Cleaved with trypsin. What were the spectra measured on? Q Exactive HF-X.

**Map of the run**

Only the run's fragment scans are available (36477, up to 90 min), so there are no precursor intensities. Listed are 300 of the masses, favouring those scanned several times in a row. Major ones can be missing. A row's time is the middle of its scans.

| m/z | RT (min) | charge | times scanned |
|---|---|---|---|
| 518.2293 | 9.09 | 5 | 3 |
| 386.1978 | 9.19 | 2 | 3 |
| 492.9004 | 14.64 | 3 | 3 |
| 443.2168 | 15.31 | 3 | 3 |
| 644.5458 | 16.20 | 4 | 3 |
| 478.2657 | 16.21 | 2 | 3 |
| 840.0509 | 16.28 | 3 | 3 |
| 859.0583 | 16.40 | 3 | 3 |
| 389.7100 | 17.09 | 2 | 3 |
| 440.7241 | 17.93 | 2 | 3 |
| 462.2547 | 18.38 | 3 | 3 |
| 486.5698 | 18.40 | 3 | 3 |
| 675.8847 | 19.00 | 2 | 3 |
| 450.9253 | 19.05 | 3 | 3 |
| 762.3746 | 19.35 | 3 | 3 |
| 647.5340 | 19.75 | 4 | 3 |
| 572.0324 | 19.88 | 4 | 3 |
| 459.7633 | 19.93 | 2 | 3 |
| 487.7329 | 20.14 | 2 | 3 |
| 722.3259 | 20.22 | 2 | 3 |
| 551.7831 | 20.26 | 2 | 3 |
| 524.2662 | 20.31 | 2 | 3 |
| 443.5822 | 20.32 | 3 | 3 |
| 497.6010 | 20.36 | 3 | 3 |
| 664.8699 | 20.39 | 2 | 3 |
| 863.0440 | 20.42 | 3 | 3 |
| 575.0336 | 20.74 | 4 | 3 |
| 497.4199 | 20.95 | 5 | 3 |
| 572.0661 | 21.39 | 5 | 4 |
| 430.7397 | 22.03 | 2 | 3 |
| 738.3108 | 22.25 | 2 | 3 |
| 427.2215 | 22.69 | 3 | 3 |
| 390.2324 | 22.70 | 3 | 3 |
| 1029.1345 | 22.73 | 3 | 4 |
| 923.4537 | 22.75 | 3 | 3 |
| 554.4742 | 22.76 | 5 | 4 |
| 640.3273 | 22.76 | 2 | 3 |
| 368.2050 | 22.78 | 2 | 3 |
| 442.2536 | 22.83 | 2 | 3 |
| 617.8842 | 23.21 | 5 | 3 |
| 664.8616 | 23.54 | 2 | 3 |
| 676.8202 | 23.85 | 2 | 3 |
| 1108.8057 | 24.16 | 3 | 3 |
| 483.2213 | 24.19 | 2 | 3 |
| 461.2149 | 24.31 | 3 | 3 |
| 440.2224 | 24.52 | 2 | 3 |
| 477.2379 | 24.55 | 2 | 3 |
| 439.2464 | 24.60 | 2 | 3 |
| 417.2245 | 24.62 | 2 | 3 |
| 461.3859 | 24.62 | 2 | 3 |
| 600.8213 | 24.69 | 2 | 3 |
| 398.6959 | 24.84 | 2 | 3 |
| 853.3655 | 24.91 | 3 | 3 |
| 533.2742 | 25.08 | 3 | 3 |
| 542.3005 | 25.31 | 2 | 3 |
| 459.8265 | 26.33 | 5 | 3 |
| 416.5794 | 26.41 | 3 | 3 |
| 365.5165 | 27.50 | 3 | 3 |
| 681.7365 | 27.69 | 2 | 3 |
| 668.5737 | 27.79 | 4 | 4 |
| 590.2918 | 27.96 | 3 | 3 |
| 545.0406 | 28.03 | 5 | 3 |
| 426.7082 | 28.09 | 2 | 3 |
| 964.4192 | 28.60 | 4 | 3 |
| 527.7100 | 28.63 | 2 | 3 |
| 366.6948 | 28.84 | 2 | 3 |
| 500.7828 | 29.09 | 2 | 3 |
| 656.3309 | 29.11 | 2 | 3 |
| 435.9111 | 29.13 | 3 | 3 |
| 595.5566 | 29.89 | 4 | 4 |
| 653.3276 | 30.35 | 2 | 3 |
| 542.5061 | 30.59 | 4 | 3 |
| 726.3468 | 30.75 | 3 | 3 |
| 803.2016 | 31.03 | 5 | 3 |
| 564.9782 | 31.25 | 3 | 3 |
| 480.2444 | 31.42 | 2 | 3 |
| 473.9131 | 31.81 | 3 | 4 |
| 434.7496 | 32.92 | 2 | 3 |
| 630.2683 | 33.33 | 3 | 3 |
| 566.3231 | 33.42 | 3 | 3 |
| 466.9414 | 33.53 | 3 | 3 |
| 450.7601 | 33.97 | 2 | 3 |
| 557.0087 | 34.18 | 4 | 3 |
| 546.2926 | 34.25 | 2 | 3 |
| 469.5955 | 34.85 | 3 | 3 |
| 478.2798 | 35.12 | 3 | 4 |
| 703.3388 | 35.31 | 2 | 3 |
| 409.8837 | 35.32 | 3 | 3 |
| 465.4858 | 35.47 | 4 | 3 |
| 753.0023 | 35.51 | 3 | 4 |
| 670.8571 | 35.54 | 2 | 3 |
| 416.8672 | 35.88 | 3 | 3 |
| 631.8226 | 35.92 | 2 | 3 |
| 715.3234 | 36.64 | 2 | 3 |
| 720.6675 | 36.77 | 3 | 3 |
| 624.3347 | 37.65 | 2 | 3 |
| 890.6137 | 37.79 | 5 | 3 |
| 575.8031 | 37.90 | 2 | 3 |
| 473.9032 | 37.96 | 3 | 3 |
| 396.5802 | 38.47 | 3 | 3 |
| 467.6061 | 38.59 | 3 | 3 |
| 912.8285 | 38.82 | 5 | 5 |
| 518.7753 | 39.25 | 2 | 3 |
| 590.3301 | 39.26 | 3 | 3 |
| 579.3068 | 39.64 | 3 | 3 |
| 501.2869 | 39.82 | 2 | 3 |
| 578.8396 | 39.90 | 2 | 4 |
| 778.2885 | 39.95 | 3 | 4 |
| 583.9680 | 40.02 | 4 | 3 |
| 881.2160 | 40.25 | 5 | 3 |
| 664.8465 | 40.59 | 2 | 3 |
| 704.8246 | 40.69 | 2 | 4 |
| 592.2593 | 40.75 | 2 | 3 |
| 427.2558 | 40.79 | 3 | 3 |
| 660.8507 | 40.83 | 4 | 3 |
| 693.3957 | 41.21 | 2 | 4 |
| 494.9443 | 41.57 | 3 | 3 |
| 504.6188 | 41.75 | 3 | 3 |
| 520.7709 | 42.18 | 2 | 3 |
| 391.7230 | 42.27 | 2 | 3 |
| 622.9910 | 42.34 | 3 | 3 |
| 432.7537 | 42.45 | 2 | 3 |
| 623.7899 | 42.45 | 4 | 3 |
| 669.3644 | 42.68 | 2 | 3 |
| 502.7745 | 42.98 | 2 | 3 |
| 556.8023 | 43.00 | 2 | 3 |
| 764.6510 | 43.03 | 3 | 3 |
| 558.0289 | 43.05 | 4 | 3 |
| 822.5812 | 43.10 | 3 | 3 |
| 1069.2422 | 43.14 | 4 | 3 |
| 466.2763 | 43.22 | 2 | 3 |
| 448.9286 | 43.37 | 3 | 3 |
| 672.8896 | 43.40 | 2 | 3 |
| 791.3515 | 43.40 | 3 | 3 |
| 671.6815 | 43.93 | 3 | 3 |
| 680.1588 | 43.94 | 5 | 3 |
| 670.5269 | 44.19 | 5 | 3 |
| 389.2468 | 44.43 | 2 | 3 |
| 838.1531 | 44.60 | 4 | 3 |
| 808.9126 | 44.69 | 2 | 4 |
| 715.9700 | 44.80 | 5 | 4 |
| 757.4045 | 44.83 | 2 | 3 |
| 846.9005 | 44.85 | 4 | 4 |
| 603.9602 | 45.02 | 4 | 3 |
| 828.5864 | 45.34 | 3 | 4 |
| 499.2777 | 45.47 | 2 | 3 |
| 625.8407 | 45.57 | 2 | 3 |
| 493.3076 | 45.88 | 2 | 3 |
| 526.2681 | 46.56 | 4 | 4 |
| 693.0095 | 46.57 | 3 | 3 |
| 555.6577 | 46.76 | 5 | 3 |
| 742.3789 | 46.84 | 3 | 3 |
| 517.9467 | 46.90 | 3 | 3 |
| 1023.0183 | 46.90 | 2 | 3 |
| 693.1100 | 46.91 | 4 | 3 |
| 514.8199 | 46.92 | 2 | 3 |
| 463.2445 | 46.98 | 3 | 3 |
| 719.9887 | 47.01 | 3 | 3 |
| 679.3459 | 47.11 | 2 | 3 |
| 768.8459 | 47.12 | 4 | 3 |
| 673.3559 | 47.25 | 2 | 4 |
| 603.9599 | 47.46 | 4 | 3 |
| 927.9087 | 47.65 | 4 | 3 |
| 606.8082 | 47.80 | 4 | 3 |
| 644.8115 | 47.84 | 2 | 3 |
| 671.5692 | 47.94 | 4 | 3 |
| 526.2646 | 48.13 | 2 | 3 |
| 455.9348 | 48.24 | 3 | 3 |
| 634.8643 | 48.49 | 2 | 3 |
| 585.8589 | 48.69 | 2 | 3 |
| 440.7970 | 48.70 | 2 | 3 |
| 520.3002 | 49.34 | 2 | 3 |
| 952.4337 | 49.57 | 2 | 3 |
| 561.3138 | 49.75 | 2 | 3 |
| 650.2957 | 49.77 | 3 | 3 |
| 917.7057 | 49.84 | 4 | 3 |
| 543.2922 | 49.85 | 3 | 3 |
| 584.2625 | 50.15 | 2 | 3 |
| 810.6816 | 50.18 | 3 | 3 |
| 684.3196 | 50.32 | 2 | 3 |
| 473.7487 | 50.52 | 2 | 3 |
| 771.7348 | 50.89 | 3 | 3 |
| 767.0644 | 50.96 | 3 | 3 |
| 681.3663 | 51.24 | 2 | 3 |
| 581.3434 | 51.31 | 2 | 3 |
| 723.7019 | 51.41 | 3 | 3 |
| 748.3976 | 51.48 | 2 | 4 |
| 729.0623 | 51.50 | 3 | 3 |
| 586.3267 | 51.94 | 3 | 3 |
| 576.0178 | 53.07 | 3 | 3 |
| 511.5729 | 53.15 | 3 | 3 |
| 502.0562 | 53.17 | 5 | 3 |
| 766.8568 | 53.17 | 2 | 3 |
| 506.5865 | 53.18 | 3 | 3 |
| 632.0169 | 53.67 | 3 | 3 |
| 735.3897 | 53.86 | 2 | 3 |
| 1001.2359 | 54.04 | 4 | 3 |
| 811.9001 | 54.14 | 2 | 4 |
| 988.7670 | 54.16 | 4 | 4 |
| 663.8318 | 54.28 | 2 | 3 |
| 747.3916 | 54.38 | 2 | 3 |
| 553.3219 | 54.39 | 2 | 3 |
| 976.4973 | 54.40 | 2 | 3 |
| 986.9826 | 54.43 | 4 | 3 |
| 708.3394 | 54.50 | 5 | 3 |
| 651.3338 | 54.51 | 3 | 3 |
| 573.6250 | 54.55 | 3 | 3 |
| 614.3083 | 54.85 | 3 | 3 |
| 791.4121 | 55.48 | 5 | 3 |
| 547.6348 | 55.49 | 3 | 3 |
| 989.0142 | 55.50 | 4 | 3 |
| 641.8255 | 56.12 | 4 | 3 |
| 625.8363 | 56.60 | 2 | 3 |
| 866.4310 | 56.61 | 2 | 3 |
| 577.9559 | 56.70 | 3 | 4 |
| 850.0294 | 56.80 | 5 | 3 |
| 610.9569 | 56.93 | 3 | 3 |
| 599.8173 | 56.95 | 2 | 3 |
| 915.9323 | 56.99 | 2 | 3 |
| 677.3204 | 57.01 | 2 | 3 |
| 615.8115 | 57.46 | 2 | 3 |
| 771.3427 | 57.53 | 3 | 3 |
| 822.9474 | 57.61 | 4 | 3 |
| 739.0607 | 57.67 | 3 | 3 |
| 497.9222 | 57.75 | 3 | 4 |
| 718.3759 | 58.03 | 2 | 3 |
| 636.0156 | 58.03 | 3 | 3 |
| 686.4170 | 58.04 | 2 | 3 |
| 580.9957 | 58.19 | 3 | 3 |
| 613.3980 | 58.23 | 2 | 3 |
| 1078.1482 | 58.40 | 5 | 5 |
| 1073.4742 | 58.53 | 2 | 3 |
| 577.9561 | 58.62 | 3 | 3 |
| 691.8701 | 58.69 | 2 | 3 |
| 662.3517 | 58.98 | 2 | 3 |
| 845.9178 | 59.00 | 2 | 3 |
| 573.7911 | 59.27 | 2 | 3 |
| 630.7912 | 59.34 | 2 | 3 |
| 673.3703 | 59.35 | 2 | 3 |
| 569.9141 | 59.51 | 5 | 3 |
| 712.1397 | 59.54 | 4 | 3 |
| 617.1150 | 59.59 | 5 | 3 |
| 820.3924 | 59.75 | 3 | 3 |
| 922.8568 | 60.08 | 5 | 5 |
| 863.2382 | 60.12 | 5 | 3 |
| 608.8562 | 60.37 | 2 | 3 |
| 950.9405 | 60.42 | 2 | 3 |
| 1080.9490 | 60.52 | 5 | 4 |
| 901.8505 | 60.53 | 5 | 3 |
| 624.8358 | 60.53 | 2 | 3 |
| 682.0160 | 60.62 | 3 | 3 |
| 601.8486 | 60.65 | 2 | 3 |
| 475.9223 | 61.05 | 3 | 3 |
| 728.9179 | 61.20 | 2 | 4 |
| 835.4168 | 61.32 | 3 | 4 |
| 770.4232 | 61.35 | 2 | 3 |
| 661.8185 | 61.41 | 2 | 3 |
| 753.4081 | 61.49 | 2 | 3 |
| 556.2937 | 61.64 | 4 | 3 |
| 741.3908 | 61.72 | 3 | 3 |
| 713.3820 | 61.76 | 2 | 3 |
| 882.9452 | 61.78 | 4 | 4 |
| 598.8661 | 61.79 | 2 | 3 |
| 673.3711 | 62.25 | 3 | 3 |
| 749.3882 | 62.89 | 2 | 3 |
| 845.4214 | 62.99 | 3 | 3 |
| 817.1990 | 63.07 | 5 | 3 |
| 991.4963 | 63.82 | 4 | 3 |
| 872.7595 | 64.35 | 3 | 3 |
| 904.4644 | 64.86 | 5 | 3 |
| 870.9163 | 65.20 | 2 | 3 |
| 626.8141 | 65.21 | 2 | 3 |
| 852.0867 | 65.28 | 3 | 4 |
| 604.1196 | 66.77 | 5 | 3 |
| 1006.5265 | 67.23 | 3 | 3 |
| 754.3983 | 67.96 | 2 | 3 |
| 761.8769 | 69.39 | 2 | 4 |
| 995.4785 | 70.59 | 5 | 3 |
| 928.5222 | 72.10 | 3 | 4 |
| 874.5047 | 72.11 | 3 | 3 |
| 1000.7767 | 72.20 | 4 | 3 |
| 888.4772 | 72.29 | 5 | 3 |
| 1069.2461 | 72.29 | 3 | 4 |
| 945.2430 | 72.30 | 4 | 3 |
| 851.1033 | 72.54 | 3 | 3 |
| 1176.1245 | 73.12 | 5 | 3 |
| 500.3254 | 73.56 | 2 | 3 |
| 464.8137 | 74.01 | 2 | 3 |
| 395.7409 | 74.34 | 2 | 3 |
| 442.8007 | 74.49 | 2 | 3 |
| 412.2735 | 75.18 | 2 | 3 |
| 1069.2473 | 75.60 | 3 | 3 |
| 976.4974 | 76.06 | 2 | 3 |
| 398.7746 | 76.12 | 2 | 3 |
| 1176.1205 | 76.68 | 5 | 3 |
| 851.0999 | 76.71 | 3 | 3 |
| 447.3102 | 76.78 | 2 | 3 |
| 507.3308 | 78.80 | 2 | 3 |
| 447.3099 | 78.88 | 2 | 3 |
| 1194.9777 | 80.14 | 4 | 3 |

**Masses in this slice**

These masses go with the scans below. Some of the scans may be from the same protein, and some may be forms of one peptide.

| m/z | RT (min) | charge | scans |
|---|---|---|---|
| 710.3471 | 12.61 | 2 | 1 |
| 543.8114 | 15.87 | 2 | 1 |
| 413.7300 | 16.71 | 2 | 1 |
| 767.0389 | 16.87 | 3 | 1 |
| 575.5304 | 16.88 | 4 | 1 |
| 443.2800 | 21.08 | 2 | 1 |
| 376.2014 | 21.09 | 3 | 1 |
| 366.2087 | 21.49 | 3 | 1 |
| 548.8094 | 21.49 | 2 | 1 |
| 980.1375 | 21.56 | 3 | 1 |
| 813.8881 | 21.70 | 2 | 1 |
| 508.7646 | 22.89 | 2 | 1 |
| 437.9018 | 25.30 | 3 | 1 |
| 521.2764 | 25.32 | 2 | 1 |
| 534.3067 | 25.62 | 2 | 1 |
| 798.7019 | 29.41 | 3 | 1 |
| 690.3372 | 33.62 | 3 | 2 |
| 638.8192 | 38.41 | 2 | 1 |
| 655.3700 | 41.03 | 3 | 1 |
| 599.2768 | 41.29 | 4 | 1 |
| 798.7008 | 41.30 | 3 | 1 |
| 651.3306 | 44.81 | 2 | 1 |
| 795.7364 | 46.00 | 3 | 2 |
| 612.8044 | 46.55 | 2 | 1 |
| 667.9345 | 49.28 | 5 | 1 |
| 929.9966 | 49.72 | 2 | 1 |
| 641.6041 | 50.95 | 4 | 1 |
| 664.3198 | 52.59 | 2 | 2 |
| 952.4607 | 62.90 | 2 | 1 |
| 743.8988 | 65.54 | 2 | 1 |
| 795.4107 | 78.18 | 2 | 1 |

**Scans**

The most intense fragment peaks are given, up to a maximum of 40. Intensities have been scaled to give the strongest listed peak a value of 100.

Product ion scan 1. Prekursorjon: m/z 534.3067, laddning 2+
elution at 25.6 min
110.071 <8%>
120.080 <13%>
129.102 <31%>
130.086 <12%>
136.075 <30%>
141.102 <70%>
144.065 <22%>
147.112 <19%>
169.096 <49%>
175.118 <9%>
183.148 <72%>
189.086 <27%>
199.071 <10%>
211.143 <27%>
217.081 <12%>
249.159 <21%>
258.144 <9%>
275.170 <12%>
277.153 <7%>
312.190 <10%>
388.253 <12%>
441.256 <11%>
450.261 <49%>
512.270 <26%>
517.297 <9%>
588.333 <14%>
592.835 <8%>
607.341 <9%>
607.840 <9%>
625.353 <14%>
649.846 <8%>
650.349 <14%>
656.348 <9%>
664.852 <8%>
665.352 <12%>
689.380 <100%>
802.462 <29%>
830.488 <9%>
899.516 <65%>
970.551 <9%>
Suggested sequence: PAPITAEIQK (confidence 99%)
Fragment matches:
129.102  y1-H2O+
130.086  y1-NH3+
141.102  a2+
147.112  y1+
169.096  b2+
183.148  int PI-CO
211.143  int PI
258.144  y2-NH3+
275.170  y2+
312.190  int PIT
388.253  y3+
441.256  y8-H2O++
450.261  y8++
512.270  int PITAE
517.297  y4+
588.333  y5+
625.353  int PITAEI
689.380  y6+
802.462  y7+
899.516  y8+
970.551  y9+

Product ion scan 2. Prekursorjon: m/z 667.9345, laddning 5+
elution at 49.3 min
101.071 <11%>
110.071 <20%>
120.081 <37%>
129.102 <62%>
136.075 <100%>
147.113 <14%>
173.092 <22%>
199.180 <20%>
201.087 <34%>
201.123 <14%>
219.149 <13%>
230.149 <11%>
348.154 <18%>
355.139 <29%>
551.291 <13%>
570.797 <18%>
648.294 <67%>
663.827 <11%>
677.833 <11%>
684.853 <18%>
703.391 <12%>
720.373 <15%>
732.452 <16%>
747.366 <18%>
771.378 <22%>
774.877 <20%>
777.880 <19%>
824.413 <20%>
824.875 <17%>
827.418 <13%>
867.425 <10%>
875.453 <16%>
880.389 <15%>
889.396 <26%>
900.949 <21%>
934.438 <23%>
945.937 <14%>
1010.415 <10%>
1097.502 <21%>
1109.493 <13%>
Suggested sequence: GAYQNDEIKHIYTLSYADLSASYKADTVAK (confidence 60%)
Fragment matches:
101.071  a2+
110.071  imm H
129.102  y1-H2O+
136.075  imm Y
147.113  y1+
201.123  y2-NH3+
570.797  y11++
684.853  y13++
720.373  y14++
867.425  b15++

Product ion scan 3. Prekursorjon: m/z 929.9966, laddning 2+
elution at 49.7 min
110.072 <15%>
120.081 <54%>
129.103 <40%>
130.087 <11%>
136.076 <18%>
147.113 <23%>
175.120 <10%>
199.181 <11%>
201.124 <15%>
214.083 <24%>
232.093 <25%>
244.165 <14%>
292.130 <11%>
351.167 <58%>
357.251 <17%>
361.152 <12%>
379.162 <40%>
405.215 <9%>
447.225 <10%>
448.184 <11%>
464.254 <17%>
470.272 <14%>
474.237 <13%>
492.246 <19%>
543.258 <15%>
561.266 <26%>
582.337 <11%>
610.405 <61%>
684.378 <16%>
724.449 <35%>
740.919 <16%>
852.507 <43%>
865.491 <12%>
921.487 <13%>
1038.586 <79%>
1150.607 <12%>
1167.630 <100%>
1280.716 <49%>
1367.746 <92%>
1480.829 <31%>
Suggested sequence: SSGFLSIEWQNPRPLK (confidence 99%)
Fragment matches:
120.081  imm F
129.103  y1-H2O+
130.087  y1-NH3+
147.113  y1+
201.124  int LS
214.083  b3-H2O+
232.093  b3+
292.130  int SGF
351.167  a4+
357.251  y3+
361.152  b4-H2O+
379.162  b4+
405.215  int SGFL
464.254  a5+
474.237  b5-H2O+
492.246  b5+
561.266  b6-H2O+
610.405  y5+
684.378  y11++
724.449  y6+
740.919  y12++
852.507  y7+
921.487  prec-NH3++
1038.586  y8+
1150.607  y9-NH3+
1167.630  y9+
1280.716  y10+
1367.746  y11+
1480.829  y12+

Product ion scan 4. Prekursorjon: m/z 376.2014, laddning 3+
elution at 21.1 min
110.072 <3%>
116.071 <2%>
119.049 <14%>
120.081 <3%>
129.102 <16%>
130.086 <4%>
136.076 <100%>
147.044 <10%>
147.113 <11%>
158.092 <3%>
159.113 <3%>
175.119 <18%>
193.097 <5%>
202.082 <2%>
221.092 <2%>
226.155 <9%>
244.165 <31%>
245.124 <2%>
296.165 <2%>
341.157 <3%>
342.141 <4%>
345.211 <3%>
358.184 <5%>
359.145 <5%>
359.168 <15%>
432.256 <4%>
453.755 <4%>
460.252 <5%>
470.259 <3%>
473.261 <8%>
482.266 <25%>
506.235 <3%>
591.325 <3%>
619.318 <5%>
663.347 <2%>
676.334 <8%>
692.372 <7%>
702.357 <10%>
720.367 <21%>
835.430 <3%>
Suggested sequence: YGYRELTPK (confidence 98%)
Fragment matches:
129.102  y1-H2O+
130.086  y1-NH3+
136.076  imm Y
147.113  y1+
193.097  a2+
221.092  b2+
226.155  y2-H2O+
244.165  y2+
345.211  y3+
453.755  y7++
473.261  y8-H2O++
482.266  y8++
506.235  int GYRE

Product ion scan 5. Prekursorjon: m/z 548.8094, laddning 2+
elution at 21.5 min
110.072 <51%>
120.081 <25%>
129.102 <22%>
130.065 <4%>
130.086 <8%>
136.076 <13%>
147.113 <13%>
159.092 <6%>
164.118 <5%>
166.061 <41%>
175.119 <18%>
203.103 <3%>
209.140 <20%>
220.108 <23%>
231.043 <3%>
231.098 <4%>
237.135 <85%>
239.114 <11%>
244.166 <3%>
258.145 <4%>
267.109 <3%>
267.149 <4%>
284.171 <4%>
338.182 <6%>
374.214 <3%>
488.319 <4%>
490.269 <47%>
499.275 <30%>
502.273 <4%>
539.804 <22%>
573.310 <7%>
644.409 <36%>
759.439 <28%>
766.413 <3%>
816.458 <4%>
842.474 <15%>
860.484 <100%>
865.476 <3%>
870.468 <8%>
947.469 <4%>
Suggested sequence: VHTDGVLTVR (confidence 99%)
Fragment matches:
110.072  imm H
175.119  y1+
209.140  a2+
237.135  b2+
239.114  int HT
338.182  b3+
488.319  y4+
490.269  y9-H2O++
499.275  y9++
539.804  prec-H2O++
644.409  y6+
759.439  y7+
842.474  y8-H2O+
860.484  y8+

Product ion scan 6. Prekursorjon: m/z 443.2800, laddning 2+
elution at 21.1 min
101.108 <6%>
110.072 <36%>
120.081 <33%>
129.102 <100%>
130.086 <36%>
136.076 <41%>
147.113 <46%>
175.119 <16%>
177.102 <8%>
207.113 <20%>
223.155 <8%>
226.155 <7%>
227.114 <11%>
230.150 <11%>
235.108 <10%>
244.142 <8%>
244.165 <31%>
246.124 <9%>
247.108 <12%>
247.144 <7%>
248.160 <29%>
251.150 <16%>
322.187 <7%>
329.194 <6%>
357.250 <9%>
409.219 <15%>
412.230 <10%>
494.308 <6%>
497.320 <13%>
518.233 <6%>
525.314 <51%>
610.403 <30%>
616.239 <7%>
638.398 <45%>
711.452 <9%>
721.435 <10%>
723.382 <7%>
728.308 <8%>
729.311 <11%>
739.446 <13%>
Suggested sequence: SRPAIITK (confidence 99%)
Fragment matches:
101.108  imm K
129.102  y1-H2O+
130.086  y1-NH3+
147.113  y1+
227.114  b2-NH3+
230.150  y2-H2O+
244.142  b2+
248.160  y2+
412.230  b4+
497.320  a5+
525.314  b5+
610.403  a6+
638.398  b6+
711.452  a7+
721.435  b7-H2O+
739.446  b7+

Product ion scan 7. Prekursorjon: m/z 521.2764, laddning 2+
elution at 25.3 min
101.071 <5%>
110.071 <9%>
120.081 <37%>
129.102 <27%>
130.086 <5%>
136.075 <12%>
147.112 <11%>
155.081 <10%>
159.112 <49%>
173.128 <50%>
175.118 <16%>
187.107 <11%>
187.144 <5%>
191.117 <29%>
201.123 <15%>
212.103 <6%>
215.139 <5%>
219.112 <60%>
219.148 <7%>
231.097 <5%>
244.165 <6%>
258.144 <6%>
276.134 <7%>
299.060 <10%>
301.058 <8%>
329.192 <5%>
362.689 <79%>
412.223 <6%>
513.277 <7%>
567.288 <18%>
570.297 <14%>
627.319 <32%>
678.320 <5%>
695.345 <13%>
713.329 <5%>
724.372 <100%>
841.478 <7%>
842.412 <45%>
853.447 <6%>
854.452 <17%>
Suggested sequence: AFVPGGPSPGR (confidence 99%)
Fragment matches:
120.081  imm F
155.081  int PG
175.118  y1+
191.117  a2+
212.103  int PGG
219.112  b2+
329.192  y3+
362.689  y8++
412.223  y9++
513.277  y5+
570.297  y6+
627.319  y7+
695.345  b8-H2O+
724.372  y8+

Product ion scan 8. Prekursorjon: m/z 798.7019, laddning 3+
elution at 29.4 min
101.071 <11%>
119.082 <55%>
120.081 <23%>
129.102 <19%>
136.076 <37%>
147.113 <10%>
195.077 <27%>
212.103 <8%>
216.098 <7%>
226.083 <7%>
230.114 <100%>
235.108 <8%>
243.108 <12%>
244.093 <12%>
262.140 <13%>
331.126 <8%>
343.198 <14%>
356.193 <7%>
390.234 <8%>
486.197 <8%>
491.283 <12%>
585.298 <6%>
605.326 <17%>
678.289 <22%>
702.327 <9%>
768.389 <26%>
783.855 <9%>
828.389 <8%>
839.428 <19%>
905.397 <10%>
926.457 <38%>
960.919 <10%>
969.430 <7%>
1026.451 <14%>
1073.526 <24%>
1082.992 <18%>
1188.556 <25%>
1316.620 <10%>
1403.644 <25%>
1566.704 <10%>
Suggested sequence: TQLNQNEYSQDFSAYNTKDK (confidence 99%)
Fragment matches:
101.071  imm Q
120.081  imm F
129.102  y1-H2O+
136.076  imm Y
147.113  y1+
212.103  b2-H2O+
216.098  int SQ
226.083  int NE-H2O
230.114  b2+
235.108  int FS
243.108  int NQ
244.093  int NE
262.140  y2+
331.126  int SQD
343.198  b3+
356.193  int QLN
390.234  y3+
486.197  int NQNE
491.283  y4+
585.298  b5+
605.326  y5+
702.327  y12++
768.389  y6+
783.855  y13++
828.389  b7+
839.428  y7+
905.397  y15++
926.457  y8+
960.919  y16-NH3++
969.430  y16++
1026.451  y17++
1073.526  y9+
1082.992  y18++
1188.556  y10+
1316.620  y11+
1403.644  y12+
1566.704  y13+

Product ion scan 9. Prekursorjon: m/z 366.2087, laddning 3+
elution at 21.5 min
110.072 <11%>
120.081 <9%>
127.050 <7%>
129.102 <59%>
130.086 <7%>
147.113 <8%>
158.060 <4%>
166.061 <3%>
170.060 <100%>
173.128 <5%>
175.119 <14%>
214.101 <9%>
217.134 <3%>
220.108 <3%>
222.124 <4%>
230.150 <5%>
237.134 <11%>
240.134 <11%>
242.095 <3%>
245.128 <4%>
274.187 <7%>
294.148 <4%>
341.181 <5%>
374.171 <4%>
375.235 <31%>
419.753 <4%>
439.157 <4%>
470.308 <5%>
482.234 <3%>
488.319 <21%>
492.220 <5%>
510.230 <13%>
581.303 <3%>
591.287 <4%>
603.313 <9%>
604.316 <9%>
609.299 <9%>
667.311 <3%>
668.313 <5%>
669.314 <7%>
Same neutral mass as scan 5, in a different charge state and at about the same time. Recurring here: scan 5's b2+, y1+ and y4+.
Suggested sequence: VHTDGVLTVR (confidence 99%)
Fragment matches:
110.072  imm H
175.119  y1+
237.134  b2+
274.187  y2+
375.235  y3+
470.308  y4-H2O+
482.234  a5+
488.319  y4+
492.220  b5-H2O+
510.230  b5+
581.303  a6+
591.287  b6-H2O+
609.299  b6+

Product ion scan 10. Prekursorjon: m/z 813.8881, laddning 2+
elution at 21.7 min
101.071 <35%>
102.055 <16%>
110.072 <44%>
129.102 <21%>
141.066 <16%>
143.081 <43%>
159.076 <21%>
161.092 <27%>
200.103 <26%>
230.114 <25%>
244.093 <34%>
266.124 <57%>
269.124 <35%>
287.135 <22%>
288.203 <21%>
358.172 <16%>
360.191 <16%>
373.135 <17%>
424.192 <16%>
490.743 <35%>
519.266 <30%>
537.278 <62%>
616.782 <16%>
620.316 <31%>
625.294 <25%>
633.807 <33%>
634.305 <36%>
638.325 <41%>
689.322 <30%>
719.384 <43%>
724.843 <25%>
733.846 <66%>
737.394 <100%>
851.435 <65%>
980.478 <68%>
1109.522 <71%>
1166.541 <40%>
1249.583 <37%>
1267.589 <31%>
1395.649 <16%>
Suggested sequence: HQGTITVNEEGTQAAA (confidence 99%)
Fragment matches:
101.071  imm Q
102.055  imm E
110.072  imm H
141.066  int GT-H2O
143.081  y2-H2O+
159.076  int GT
161.092  y2+
200.103  int QA
230.114  int TQ
244.093  int NE
266.124  b2+
269.124  int QGT-H2O
287.135  int QGT
358.172  int GTQA
360.191  y4+
373.135  int NEE
424.192  b4+
490.743  b9++
519.266  b5-H2O+
537.278  b5+
620.316  b6-H2O+
625.294  b12-H2O++
634.305  b12++
638.325  b6+
689.322  b13-H2O++
719.384  b7-H2O+
724.843  b14-H2O++
733.846  b14++
737.394  b7+
851.435  b8+
980.478  b9+
1109.522  b10+
1166.541  b11+
1249.583  b12-H2O+
1267.589  b12+
1395.649  b13+

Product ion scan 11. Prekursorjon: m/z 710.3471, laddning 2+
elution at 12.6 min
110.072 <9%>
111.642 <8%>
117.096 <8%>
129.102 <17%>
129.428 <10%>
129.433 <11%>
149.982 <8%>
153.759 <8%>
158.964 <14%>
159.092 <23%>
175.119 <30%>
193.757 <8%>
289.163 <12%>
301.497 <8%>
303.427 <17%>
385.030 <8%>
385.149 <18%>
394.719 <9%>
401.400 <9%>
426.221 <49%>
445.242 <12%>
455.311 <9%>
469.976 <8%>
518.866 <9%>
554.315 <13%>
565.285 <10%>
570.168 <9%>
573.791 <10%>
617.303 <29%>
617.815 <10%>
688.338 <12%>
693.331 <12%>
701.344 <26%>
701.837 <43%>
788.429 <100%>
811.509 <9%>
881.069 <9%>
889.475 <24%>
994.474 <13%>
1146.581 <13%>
Suggested sequence: WSEQTPHKHNR (confidence 99%)
Fragment matches:
110.072  imm H
159.092  imm W
175.119  y1+
289.163  y2+
385.149  b3-H2O+
394.719  y6++
426.221  y3+
445.242  y7++
554.315  y4+
565.285  y9-NH3++
573.791  y9++
617.303  y10++
701.344  prec-H2O++
701.837  prec-NH3++
788.429  y6+
889.475  y7+
994.474  b8+
1146.581  y9+

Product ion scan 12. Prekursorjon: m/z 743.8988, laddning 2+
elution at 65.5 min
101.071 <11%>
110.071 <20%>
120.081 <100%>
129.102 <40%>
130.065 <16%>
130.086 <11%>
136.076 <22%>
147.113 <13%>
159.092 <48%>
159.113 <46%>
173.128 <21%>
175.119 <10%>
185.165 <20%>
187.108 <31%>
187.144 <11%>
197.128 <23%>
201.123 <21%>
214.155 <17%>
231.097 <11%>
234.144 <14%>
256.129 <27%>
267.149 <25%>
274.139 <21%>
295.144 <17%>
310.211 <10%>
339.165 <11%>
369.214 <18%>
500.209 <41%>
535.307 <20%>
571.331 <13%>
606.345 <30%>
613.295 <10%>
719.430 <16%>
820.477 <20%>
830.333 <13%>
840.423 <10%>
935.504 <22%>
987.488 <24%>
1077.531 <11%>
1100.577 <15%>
Suggested sequence: SVSILFNLIHGGET (confidence 99%)
Fragment matches:
110.071  imm H
120.081  imm F
159.113  a2+
173.128  int SI-CO
187.108  b2+
201.123  int SI
231.097  y2-H2O+
256.129  b3-H2O+
274.139  b3+
369.214  b4-H2O+
500.209  y5+
613.295  y6+
840.423  y8+
987.488  y9+
1100.577  y10+

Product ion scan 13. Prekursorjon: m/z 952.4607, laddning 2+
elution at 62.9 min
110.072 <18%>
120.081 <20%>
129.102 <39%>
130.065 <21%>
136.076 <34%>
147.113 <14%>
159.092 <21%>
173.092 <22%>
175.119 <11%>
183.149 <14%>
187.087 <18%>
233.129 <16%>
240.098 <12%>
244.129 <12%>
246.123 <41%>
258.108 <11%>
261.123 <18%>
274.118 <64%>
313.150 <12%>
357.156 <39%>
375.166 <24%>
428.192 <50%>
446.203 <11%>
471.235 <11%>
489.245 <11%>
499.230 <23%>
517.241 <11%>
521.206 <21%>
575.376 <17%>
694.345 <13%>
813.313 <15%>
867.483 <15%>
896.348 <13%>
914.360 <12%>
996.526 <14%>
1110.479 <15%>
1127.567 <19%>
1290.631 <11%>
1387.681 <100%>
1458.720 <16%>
Suggested sequence: SWTAAPYMEYETLTLK (confidence 99%)
Fragment matches:
129.102  y1-H2O+
136.076  imm Y
147.113  y1+
159.092  imm W
173.092  int TA
233.129  int PY-CO
244.129  int TAA
246.123  a2+
261.123  int PY
274.118  b2+
357.156  b3-H2O+
375.166  b3+
428.192  b4-H2O+
446.203  b4+
489.245  a5+
499.230  b5-H2O+
517.241  b5+
521.206  int PYME
575.376  y5+
694.345  y11++
813.313  int PYMEYE
867.483  y7+
996.526  y8+
1127.567  y9+
1290.631  y10+
1387.681  y11+
1458.720  y12+

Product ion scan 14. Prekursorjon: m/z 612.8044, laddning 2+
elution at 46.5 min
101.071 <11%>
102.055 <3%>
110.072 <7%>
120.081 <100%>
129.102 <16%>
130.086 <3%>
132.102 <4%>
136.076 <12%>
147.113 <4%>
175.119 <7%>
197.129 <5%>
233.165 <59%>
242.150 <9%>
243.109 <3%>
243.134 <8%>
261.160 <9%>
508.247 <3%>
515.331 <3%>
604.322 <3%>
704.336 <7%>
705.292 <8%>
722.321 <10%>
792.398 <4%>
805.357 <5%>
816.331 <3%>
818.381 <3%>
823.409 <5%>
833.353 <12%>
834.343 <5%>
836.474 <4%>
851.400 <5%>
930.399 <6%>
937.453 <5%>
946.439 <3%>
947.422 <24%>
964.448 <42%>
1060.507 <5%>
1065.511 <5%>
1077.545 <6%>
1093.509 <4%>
Suggested sequence: FLGDRDFNQL (confidence 99%)
Fragment matches:
101.071  imm Q
120.081  imm F
132.102  y1+
233.165  a2+
242.150  y2-H2O+
243.109  int NQ
243.134  y2-NH3+
261.160  b2+
704.336  b6+
792.398  y6+
823.409  a7+
851.400  b7+
946.439  y8-H2O+
964.448  y8+
1060.507  y9-NH3+
1065.511  a9+
1093.509  b9+

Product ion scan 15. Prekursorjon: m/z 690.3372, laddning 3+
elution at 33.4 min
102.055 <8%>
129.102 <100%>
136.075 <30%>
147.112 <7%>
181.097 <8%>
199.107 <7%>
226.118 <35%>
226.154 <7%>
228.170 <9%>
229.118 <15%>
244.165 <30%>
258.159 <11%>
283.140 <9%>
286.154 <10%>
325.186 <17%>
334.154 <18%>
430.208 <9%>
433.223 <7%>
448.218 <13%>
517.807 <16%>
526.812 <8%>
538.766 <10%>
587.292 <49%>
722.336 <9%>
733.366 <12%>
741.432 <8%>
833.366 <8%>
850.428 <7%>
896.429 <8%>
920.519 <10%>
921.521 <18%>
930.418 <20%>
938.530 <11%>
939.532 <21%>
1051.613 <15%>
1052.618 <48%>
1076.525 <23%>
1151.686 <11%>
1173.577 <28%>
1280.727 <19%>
Suggested sequence: GDKFWVYPPEKGEEYPK (confidence 99%)
Fragment matches:
102.055  imm E
129.102  y1-H2O+
136.075  imm Y
147.112  y1+
226.154  y2-H2O+
244.165  y2+
283.140  b3-H2O+
430.208  b4-H2O+
433.223  int FWV
448.218  b4+
538.766  y9++
587.292  y10++
722.336  y6+
733.366  b6+
850.428  y7+
896.429  b7+
1076.525  y9+
1173.577  y10+

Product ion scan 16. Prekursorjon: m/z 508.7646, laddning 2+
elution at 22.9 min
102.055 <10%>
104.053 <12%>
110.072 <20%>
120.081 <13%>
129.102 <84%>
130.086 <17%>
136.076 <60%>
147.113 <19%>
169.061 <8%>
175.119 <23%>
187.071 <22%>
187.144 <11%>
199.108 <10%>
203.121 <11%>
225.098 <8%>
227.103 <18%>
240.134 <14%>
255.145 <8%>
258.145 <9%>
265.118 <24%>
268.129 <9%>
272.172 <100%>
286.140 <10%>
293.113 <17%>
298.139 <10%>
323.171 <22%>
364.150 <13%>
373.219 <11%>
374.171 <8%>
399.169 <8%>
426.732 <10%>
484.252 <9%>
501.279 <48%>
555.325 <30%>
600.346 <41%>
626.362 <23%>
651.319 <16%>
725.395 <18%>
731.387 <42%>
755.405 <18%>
Suggested sequence: EGVMVQTPR (confidence 99%)
Fragment matches:
102.055  a1+
104.053  imm M
169.061  b2-H2O+
175.119  y1+
187.071  b2+
199.108  int TP
255.145  y2-NH3+
258.145  a3+
268.129  b3-H2O+
272.172  y2+
286.140  b3+
373.219  y3+
399.169  b4-H2O+
484.252  y4-NH3+
501.279  y4+
600.346  y5+
731.387  y6+

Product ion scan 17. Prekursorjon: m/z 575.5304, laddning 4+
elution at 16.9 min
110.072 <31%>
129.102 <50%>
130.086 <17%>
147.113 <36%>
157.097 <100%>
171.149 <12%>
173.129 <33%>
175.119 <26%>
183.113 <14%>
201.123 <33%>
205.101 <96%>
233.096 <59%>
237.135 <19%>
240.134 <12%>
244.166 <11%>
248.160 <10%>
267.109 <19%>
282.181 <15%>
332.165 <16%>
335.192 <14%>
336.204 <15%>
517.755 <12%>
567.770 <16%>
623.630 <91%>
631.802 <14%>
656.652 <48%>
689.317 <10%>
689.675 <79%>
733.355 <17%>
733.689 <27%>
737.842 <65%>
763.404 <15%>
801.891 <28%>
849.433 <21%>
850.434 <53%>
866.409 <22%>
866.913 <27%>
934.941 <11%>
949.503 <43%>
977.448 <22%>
Suggested sequence: TMVVHEKPDDLGRGGNEESTK (confidence 99%)
Fragment matches:
110.072  imm H
129.102  y1-H2O+
130.086  y1-NH3+
147.113  y1+
205.101  a2+
233.096  b2+
237.135  int VH
248.160  y2+
267.109  int HE
332.165  b3+
335.192  y3+
336.204  int VVH
567.770  b10-H2O++
623.630  y17+++
631.802  y12++
656.652  y18+++
689.317  y13++
689.675  y19+++
733.355  y20+++
733.689  y20+++ isotope
737.842  y14++
801.891  y15++
866.409  y16++
866.913  y16++ isotope
934.941  y17++

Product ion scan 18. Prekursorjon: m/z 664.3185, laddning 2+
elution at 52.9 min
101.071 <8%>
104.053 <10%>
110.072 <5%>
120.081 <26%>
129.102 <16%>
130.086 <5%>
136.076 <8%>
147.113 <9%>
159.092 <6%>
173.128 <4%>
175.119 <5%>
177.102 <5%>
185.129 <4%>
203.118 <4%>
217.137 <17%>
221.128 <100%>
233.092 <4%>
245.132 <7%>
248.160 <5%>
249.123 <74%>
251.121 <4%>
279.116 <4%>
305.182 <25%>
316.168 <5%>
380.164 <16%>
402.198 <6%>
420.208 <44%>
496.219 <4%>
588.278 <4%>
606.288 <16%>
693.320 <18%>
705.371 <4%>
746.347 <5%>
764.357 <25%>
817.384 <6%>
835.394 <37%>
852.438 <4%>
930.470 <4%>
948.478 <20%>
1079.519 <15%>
Suggested sequence: TFMLAASWN[Deamidated]GTK (confidence 99%)
Fragment matches:
104.053  imm M
120.081  imm F
129.102  y1-H2O+
130.086  y1-NH3+
147.113  y1+
159.092  imm W
185.129  int LA
217.137  int ML-CO
221.128  a2+
245.132  int ML
248.160  y2+
249.123  b2+
251.121  int FM-CO
279.116  int FM
305.182  y3+
316.168  int MLA
380.164  b3+
402.198  y4-H2O+
420.208  y4+
588.278  y5-H2O+
606.288  y5+
693.320  y6+
746.347  y7-H2O+
764.357  y7+
817.384  y8-H2O+
835.394  y8+
930.470  y9-H2O+
948.478  y9+
1079.519  y10+

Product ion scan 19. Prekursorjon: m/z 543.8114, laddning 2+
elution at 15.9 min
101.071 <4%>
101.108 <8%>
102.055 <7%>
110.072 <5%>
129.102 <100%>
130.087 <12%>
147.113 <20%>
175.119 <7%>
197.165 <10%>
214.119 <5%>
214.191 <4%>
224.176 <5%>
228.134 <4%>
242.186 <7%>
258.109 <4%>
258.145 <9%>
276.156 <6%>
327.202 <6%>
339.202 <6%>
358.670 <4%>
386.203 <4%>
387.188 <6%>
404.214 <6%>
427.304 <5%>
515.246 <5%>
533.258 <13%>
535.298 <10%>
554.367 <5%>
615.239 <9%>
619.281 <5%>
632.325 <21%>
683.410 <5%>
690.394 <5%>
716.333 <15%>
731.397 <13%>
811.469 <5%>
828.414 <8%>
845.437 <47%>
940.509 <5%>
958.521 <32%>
Suggested sequence: KLNVVEQEK (confidence 99%)
Fragment matches:
101.071  imm Q
101.108  a1+
102.055  imm E
129.102  y1-H2O+
130.087  y1-NH3+
147.113  y1+
214.119  int NV
214.191  a2+
224.176  b2-H2O+
228.134  int LN
242.186  b2+
258.109  int EQ
258.145  y2-H2O+
276.156  y2+
327.202  int LNV
339.202  b3-NH3+
386.203  y3-H2O+
387.188  y3-NH3+
404.214  y3+
515.246  y4-H2O+
533.258  y4+
535.298  prec-NH3++
554.367  b5+
632.325  y5+
683.410  b6+
731.397  y6+
811.469  b7+
828.414  y7-NH3+
845.437  y7+
940.509  b8+
958.521  y8+

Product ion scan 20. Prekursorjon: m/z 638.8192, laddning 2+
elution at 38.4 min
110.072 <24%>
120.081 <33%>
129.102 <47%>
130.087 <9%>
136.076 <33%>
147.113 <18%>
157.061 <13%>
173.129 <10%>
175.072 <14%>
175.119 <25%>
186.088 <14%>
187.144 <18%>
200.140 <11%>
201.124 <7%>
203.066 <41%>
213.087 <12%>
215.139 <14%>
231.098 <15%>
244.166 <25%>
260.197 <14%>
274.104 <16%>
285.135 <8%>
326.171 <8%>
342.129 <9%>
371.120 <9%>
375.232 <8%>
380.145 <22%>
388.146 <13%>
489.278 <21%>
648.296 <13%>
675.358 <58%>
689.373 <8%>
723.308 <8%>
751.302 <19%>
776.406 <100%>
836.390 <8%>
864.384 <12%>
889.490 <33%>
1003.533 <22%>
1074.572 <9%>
Suggested sequence: SDANLTWNSLR (confidence 99%)
Fragment matches:
173.129  int SL-CO
175.072  a2+
175.119  y1+
186.088  int AN
187.144  int LT-CO
201.124  int SL
203.066  b2+
215.139  int LT
274.104  b3+
371.120  b4-NH3+
375.232  y3+
388.146  b4+
489.278  y4+
675.358  y5+
776.406  y6+
889.490  y7+
1003.533  y8+
1074.572  y9+

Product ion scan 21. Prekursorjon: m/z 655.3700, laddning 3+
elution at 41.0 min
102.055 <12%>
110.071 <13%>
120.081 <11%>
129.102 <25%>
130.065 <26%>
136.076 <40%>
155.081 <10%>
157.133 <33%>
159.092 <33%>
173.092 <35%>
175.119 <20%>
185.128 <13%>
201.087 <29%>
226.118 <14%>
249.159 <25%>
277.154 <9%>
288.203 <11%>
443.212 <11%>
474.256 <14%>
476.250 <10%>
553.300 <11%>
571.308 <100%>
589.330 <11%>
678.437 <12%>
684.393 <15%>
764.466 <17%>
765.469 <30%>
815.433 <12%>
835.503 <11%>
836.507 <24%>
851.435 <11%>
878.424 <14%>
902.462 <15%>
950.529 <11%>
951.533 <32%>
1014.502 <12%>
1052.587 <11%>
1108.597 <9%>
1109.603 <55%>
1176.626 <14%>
Suggested sequence: ALPQHLKPFETLLSQNK (confidence 90%)
Fragment matches:
102.055  imm E
110.071  imm H
120.081  imm F
129.102  y1-H2O+
157.133  a2+
185.128  b2+
476.250  y4+
589.330  y5+
684.393  y6-H2O+
1176.626  y10+
Apparently also in the isolation window: AEGTDASYILIR [z=2] - y1+ 175.119, b2+ 201.087, y2+ 288.203, y6+ 764.466, y7+ 835.503, y8+ 950.529, y10+ 1108.597

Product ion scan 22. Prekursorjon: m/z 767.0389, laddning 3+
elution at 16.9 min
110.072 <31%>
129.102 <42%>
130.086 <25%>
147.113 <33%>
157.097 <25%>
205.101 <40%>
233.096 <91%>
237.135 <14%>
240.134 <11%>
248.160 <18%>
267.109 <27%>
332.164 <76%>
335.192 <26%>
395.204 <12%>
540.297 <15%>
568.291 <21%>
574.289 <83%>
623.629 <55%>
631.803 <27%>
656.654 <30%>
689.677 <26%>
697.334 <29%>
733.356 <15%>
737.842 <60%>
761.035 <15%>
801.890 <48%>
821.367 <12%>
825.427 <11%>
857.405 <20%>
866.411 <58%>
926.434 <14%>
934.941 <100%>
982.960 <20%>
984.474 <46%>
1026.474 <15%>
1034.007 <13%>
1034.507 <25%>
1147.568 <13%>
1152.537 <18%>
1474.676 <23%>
The same neutral mass as scan 17, in a different charge state and at about the same time. Recurring here: that scan's y12++, y14++, y15++, y16++, y17++, y18+++, y19+++ and y20+++.
Suggested sequence: TMVVHEKPDDLGRGGNEESTK (confidence 99%)
Fragment matches:
110.072  imm H
129.102  y1-H2O+
130.086  y1-NH3+
147.113  y1+
205.101  a2+
233.096  b2+
237.135  int VH
248.160  y2+
267.109  int HE
332.164  b3+
335.192  y3+
395.204  int HEK
540.297  a5+
568.291  b5+
574.289  y11++
631.803  y12++
656.654  y18+++
689.677  y19+++
697.334  b6+
733.356  y20+++
737.842  y14++
761.035  prec-H2O+++
801.890  y15++
821.367  y8+
825.427  b7+
857.405  y16-H2O++
866.411  y16++
926.434  y17-NH3++
934.941  y17++
982.960  b18++
984.474  y18++
1026.474  b19++
1034.007  y19++
1034.507  y19++ isotope
1147.568  y11+
1152.537  b10+
1474.676  y14+

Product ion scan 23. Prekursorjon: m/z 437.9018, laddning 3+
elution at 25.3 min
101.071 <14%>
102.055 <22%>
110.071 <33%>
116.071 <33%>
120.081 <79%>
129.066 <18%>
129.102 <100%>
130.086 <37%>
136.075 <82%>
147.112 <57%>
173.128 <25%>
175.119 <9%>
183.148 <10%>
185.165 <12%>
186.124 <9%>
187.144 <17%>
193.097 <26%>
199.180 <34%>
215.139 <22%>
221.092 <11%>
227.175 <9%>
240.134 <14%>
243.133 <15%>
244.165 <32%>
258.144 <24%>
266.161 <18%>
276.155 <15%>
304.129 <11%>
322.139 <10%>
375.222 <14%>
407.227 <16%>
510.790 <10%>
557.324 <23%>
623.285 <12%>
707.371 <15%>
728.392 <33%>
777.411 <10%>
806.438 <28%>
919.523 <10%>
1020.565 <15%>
Suggested sequence: AGYTLVK[Carbamidomethyl]DYPK (confidence 65%); alternatively AGYTLVKD[Carbamidomethyl]YPK (confidence 10%)
Fragment matches (first sequence):
101.071  a2+
129.066  b2+
129.102  y1-H2O+
130.086  y1-NH3+
136.075  imm Y
147.112  y1+
244.165  y2+
304.129  int GYT-H2O
322.139  int GYT
407.227  y3+
510.790  y8++
707.371  y5+
806.438  y6+
919.523  y7+
1020.565  y8+

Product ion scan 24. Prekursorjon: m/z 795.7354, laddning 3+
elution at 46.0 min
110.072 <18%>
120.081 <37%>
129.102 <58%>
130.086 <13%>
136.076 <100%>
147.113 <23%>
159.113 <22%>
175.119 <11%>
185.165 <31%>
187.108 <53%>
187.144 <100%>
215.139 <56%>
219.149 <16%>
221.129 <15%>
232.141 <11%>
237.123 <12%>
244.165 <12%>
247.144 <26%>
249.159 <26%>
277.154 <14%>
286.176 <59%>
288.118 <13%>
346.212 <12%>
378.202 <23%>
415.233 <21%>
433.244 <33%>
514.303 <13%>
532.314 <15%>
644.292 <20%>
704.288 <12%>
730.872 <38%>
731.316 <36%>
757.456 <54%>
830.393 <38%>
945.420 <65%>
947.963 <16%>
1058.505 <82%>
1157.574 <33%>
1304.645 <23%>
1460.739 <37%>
Suggested sequence: TLYLADTFPTNFEDPEGAKKK (confidence 90%)
Fragment matches:
120.081  imm F
129.102  y1-H2O+
130.086  y1-NH3+
136.076  imm Y
147.113  y1+
187.144  a2+
215.139  b2+
288.118  int ADT
378.202  b3+
704.288  int PTNFED
730.872  y13++
757.456  y7+
947.963  y17++
1460.739  y13+
Apparently also in the isolation window: SVVFVIDVSGSMHGR [z=2] - y1+ 175.119, b2+ 187.108, y2+ 232.141, b3+ 286.176, b4+ 433.244, b5+ 532.314, y6+ 644.292, y8+ 830.393, y9+ 945.420, y10+ 1058.505, y11+ 1157.574, y12+ 1304.645

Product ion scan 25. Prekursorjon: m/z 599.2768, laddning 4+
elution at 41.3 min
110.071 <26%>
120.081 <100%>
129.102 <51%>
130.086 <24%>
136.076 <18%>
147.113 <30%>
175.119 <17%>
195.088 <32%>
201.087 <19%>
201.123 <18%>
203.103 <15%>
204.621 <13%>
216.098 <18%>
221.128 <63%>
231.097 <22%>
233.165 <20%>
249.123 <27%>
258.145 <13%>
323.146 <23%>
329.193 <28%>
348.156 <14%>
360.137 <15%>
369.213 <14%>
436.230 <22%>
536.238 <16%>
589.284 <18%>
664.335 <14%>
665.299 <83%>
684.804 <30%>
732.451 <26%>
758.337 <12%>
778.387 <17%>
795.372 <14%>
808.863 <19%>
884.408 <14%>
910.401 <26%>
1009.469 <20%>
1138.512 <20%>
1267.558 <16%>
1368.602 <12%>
Suggested sequence: GHGAINDLTFTEEVDMKEMEK (confidence 99%)
Fragment matches:
110.071  imm H
120.081  imm F
129.102  y1-H2O+
130.086  y1-NH3+
147.113  y1+
195.088  b2+
203.103  int TE-CO
221.128  int TF-CO
231.097  int TE
249.123  int TF
258.145  y2-H2O+
323.146  b4+
360.137  int TEE
436.230  b5+
536.238  y4+
664.335  y5+
665.299  b7+
684.804  y11++
758.337  y12++
778.387  b8+
795.372  y6+
808.863  y13++
910.401  y7+
1009.469  y8+
1138.512  y9+
1267.558  y10+
1368.602  y11+

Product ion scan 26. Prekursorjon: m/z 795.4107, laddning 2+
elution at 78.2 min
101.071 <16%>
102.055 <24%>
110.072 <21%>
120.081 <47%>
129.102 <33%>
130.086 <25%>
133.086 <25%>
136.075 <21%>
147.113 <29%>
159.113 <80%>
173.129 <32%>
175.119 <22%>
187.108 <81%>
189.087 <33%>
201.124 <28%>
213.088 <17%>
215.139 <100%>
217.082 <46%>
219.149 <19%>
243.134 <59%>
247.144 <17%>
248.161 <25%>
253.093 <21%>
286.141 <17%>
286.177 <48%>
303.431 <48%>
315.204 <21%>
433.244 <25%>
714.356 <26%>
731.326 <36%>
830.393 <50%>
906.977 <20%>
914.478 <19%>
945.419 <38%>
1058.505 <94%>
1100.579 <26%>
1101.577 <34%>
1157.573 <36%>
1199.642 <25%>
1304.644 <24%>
Suggested sequence: SVVFVIDVSGSMHGR (confidence 99%)
Fragment matches:
110.072  imm H
120.081  imm F
159.113  a2+
175.119  y1+
187.108  b2+
219.149  int VF-CO
247.144  int VF
286.177  b3+
433.244  b4+
731.326  y7+
830.393  y8+
945.419  y9+
1058.505  y10+
1157.573  y11+
1304.644  y12+

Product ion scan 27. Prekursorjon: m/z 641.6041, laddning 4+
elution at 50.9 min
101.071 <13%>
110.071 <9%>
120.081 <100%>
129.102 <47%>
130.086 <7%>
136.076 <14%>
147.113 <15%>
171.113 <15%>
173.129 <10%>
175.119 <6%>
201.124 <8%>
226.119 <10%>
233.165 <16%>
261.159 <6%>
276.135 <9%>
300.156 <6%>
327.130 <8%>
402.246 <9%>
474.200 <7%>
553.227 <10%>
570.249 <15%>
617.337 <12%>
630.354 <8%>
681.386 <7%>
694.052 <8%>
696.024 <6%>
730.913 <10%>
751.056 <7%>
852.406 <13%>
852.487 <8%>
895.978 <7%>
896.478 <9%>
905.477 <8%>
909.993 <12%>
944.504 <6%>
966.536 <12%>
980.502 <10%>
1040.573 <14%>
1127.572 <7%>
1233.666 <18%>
Suggested sequence: LGNSLFLDTQLKPQQHILDNIR (confidence 90%)
Fragment matches:
101.071  imm Q
110.071  imm H
120.081  imm F
171.113  b2+
173.129  int SL-CO
175.119  y1+
201.124  int SL
226.119  int PQ
233.165  int LF-CO
261.159  int LF
402.246  y3+
617.337  y10++
630.354  y5+
681.386  y11++
852.487  y14++
909.993  y15++
966.536  y16++
1233.666  y10+
Apparently also in the isolation window: DKPDNFQLFQSPHGKDLLFKDSADGFLK [z=5] - y1+ 147.113, b5+ 570.249, y8+ 852.406, y9+ 980.502, y10+ 1127.572

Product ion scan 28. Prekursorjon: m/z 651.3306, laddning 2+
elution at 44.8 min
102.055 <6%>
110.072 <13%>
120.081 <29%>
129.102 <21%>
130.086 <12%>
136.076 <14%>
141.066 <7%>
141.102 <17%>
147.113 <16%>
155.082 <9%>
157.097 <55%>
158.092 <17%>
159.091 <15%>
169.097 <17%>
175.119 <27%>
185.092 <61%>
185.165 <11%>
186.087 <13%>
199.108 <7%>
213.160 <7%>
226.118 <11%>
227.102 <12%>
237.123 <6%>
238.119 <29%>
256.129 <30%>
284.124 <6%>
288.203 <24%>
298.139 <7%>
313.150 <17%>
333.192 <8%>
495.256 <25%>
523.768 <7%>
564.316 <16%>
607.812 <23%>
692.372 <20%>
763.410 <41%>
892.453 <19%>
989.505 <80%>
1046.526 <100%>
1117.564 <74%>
Suggested sequence: SPAGPEAQFELR (confidence 99%)
Fragment matches:
102.055  imm E
120.081  imm F
141.102  int PA-CO
155.082  int GP
157.097  a2+
158.092  y1-NH3+
169.097  int PA
175.119  y1+
185.092  b2+
199.108  int PE-CO
226.118  int PAG
227.102  int PE
238.119  b3-H2O+
256.129  b3+
284.124  int GPE
288.203  y2+
298.139  int PEA
313.150  b4+
495.256  y8++
523.768  y9++
564.316  y4+
607.812  y11++
692.372  y5+
763.410  y6+
892.453  y7+
989.505  y8+
1046.526  y9+
1117.564  y10+

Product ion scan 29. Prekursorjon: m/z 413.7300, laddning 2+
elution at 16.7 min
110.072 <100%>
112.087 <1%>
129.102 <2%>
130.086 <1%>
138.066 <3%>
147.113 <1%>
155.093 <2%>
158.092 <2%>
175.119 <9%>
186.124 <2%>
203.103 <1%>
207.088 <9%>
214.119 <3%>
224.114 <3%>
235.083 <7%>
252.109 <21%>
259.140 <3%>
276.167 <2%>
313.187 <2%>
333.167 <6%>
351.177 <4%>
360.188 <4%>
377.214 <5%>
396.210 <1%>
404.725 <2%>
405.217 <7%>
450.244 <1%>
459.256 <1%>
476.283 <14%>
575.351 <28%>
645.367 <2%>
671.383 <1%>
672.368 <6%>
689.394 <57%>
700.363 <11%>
Suggested sequence: HNVVTTR (confidence 99%)
Fragment matches:
110.072  imm H
112.087  imm R-NH3
158.092  y1-NH3+
175.119  y1+
186.124  int NV-CO
203.103  int TT
214.119  int NV
224.114  a2+
235.083  b2-NH3+
252.109  b2+
259.140  y2-NH3+
276.167  y2+
313.187  int NVV
333.167  b3-H2O+
351.177  b3+
360.188  y3-NH3+
377.214  y3+
404.725  prec-H2O++
405.217  prec-NH3++
450.244  b4+
459.256  y4-NH3+
476.283  y4+
575.351  y5+
671.383  y6-H2O+
672.368  y6-NH3+
689.394  y6+

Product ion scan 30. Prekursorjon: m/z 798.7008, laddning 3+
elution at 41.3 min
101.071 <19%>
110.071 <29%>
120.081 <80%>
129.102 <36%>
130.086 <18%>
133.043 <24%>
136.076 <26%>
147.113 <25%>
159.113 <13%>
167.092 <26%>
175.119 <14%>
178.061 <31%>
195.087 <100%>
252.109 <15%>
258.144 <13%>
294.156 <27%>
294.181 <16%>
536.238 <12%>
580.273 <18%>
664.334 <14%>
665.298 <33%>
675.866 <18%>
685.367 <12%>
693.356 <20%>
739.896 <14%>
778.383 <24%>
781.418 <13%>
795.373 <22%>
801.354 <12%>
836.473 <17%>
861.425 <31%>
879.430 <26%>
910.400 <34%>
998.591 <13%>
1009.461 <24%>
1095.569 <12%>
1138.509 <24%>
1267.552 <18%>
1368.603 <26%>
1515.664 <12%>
Same neutral mass as scan 25, at another charge and at about the same time. Recurring here: scan 25's y4+, y5+, y6+, y7+, y8+, y9+, y10+ and y11+.
Suggested sequence: GHGAINDLTFTEEVDMKEMEK (confidence 99%)
Fragment matches:
110.071  imm H
120.081  imm F
129.102  y1-H2O+
130.086  y1-NH3+
147.113  y1+
167.092  a2+
195.087  b2+
252.109  b3+
258.144  y2-H2O+
536.238  y4+
664.334  y5+
665.298  b7+
778.383  b8+
795.373  y6+
861.425  b9-H2O+
879.430  b9+
910.400  y7+
1009.461  y8+
1138.509  y9+
1267.552  y10+
1368.603  y11+
1515.664  y12+

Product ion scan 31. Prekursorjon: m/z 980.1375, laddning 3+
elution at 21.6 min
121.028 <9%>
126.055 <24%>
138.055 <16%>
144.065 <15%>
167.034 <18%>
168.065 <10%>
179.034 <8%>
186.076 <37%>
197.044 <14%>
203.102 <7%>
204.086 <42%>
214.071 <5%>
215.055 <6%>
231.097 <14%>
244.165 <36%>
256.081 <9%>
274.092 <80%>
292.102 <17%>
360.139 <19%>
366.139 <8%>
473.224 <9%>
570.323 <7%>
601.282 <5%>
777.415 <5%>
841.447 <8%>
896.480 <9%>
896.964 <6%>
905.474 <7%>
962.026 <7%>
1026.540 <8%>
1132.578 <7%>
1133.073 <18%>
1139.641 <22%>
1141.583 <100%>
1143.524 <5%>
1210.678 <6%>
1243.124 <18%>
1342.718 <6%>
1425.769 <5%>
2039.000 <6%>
Suggested sequence: TEELQQQNTAPTNSPTKAVPK + O-linked sugar of composition HexNAc1Hex1NeuAc1 (+656.228 Da) (site open) (confidence 90%)
Fragment matches:
138.055  HexNAc fragment
144.065  HexNAc fragment
168.065  HexNAc-2H2O
186.076  HexNAc-H2O
203.102  a2+
204.086  HexNAc
231.097  b2+
244.165  y2+
274.092  NeuAc-H2O
292.102  NeuAc
360.139  b3+
366.139  HexHexNAc
473.224  b4+
570.323  y11++
601.282  b5+
777.415  y15++
841.447  y16++
896.964  y17-NH3++
905.474  y17++
1026.540  y19++
1139.641  y11+
1141.583  Y0++
1143.524  b10+
1210.678  y12+
1243.124  Y1++
1425.769  y14+
2039.000  b19+

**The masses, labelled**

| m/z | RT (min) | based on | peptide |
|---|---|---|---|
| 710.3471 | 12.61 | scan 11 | WSEQTPHKHNR |
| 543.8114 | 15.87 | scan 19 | KLNVVEQEK |
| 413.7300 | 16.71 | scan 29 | HNVVTTR |
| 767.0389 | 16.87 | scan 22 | TMVVHEKPDDLGRGGNEESTK |
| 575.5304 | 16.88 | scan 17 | TMVVHEKPDDLGRGGNEESTK |
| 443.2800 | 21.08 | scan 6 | SRPAIITK |
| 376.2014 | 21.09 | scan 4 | YGYRELTPK |
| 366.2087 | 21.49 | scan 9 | VHTDGVLTVR |
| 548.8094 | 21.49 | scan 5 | VHTDGVLTVR |
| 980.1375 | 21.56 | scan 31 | TEELQQQNTAPTNSPTKAVPK, carrying O-linked sugar of composition HexNAc1Hex1NeuAc1 (+656.228 Da) at an undetermined site |
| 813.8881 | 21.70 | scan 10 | HQGTITVNEEGTQAAA |
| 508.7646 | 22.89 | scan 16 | EGVMVQTPR |
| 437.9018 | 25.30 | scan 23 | AGYTLVK[Carbamidomethyl]DYPK (uncertain) |
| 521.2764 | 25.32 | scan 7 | AFVPGGPSPGR |
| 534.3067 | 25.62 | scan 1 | PAPITAEIQK |
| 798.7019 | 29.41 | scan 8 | TQLNQNEYSQDFSAYNTKDK |
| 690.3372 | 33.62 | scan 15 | GDKFWVYPPEKGEEYPK |
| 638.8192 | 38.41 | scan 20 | SDANLTWNSLR |
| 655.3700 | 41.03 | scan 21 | ALPQHLKPFETLLSQNK |
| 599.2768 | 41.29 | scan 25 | GHGAINDLTFTEEVDMKEMEK |
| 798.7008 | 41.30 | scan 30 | GHGAINDLTFTEEVDMKEMEK |
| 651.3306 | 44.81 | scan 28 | SPAGPEAQFELR |
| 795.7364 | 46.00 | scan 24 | TLYLADTFPTNFEDPEGAKKK |
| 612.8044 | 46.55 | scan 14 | FLGDRDFNQL |
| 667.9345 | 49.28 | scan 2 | GAYQNDEIKHIYTLSYADLSASYKADTVAK (uncertain) |
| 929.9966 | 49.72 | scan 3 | SSGFLSIEWQNPRPLK |
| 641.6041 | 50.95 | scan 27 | LGNSLFLDTQLKPQQHILDNIR |
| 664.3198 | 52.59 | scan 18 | TFMLAASWN[Deamidated]GTK |
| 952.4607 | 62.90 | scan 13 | SWTAAPYMEYETLTLK |
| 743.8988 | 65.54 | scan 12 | SVSILFNLIHGGET |
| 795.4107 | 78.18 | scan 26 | SVVFVIDVSGSMHGR |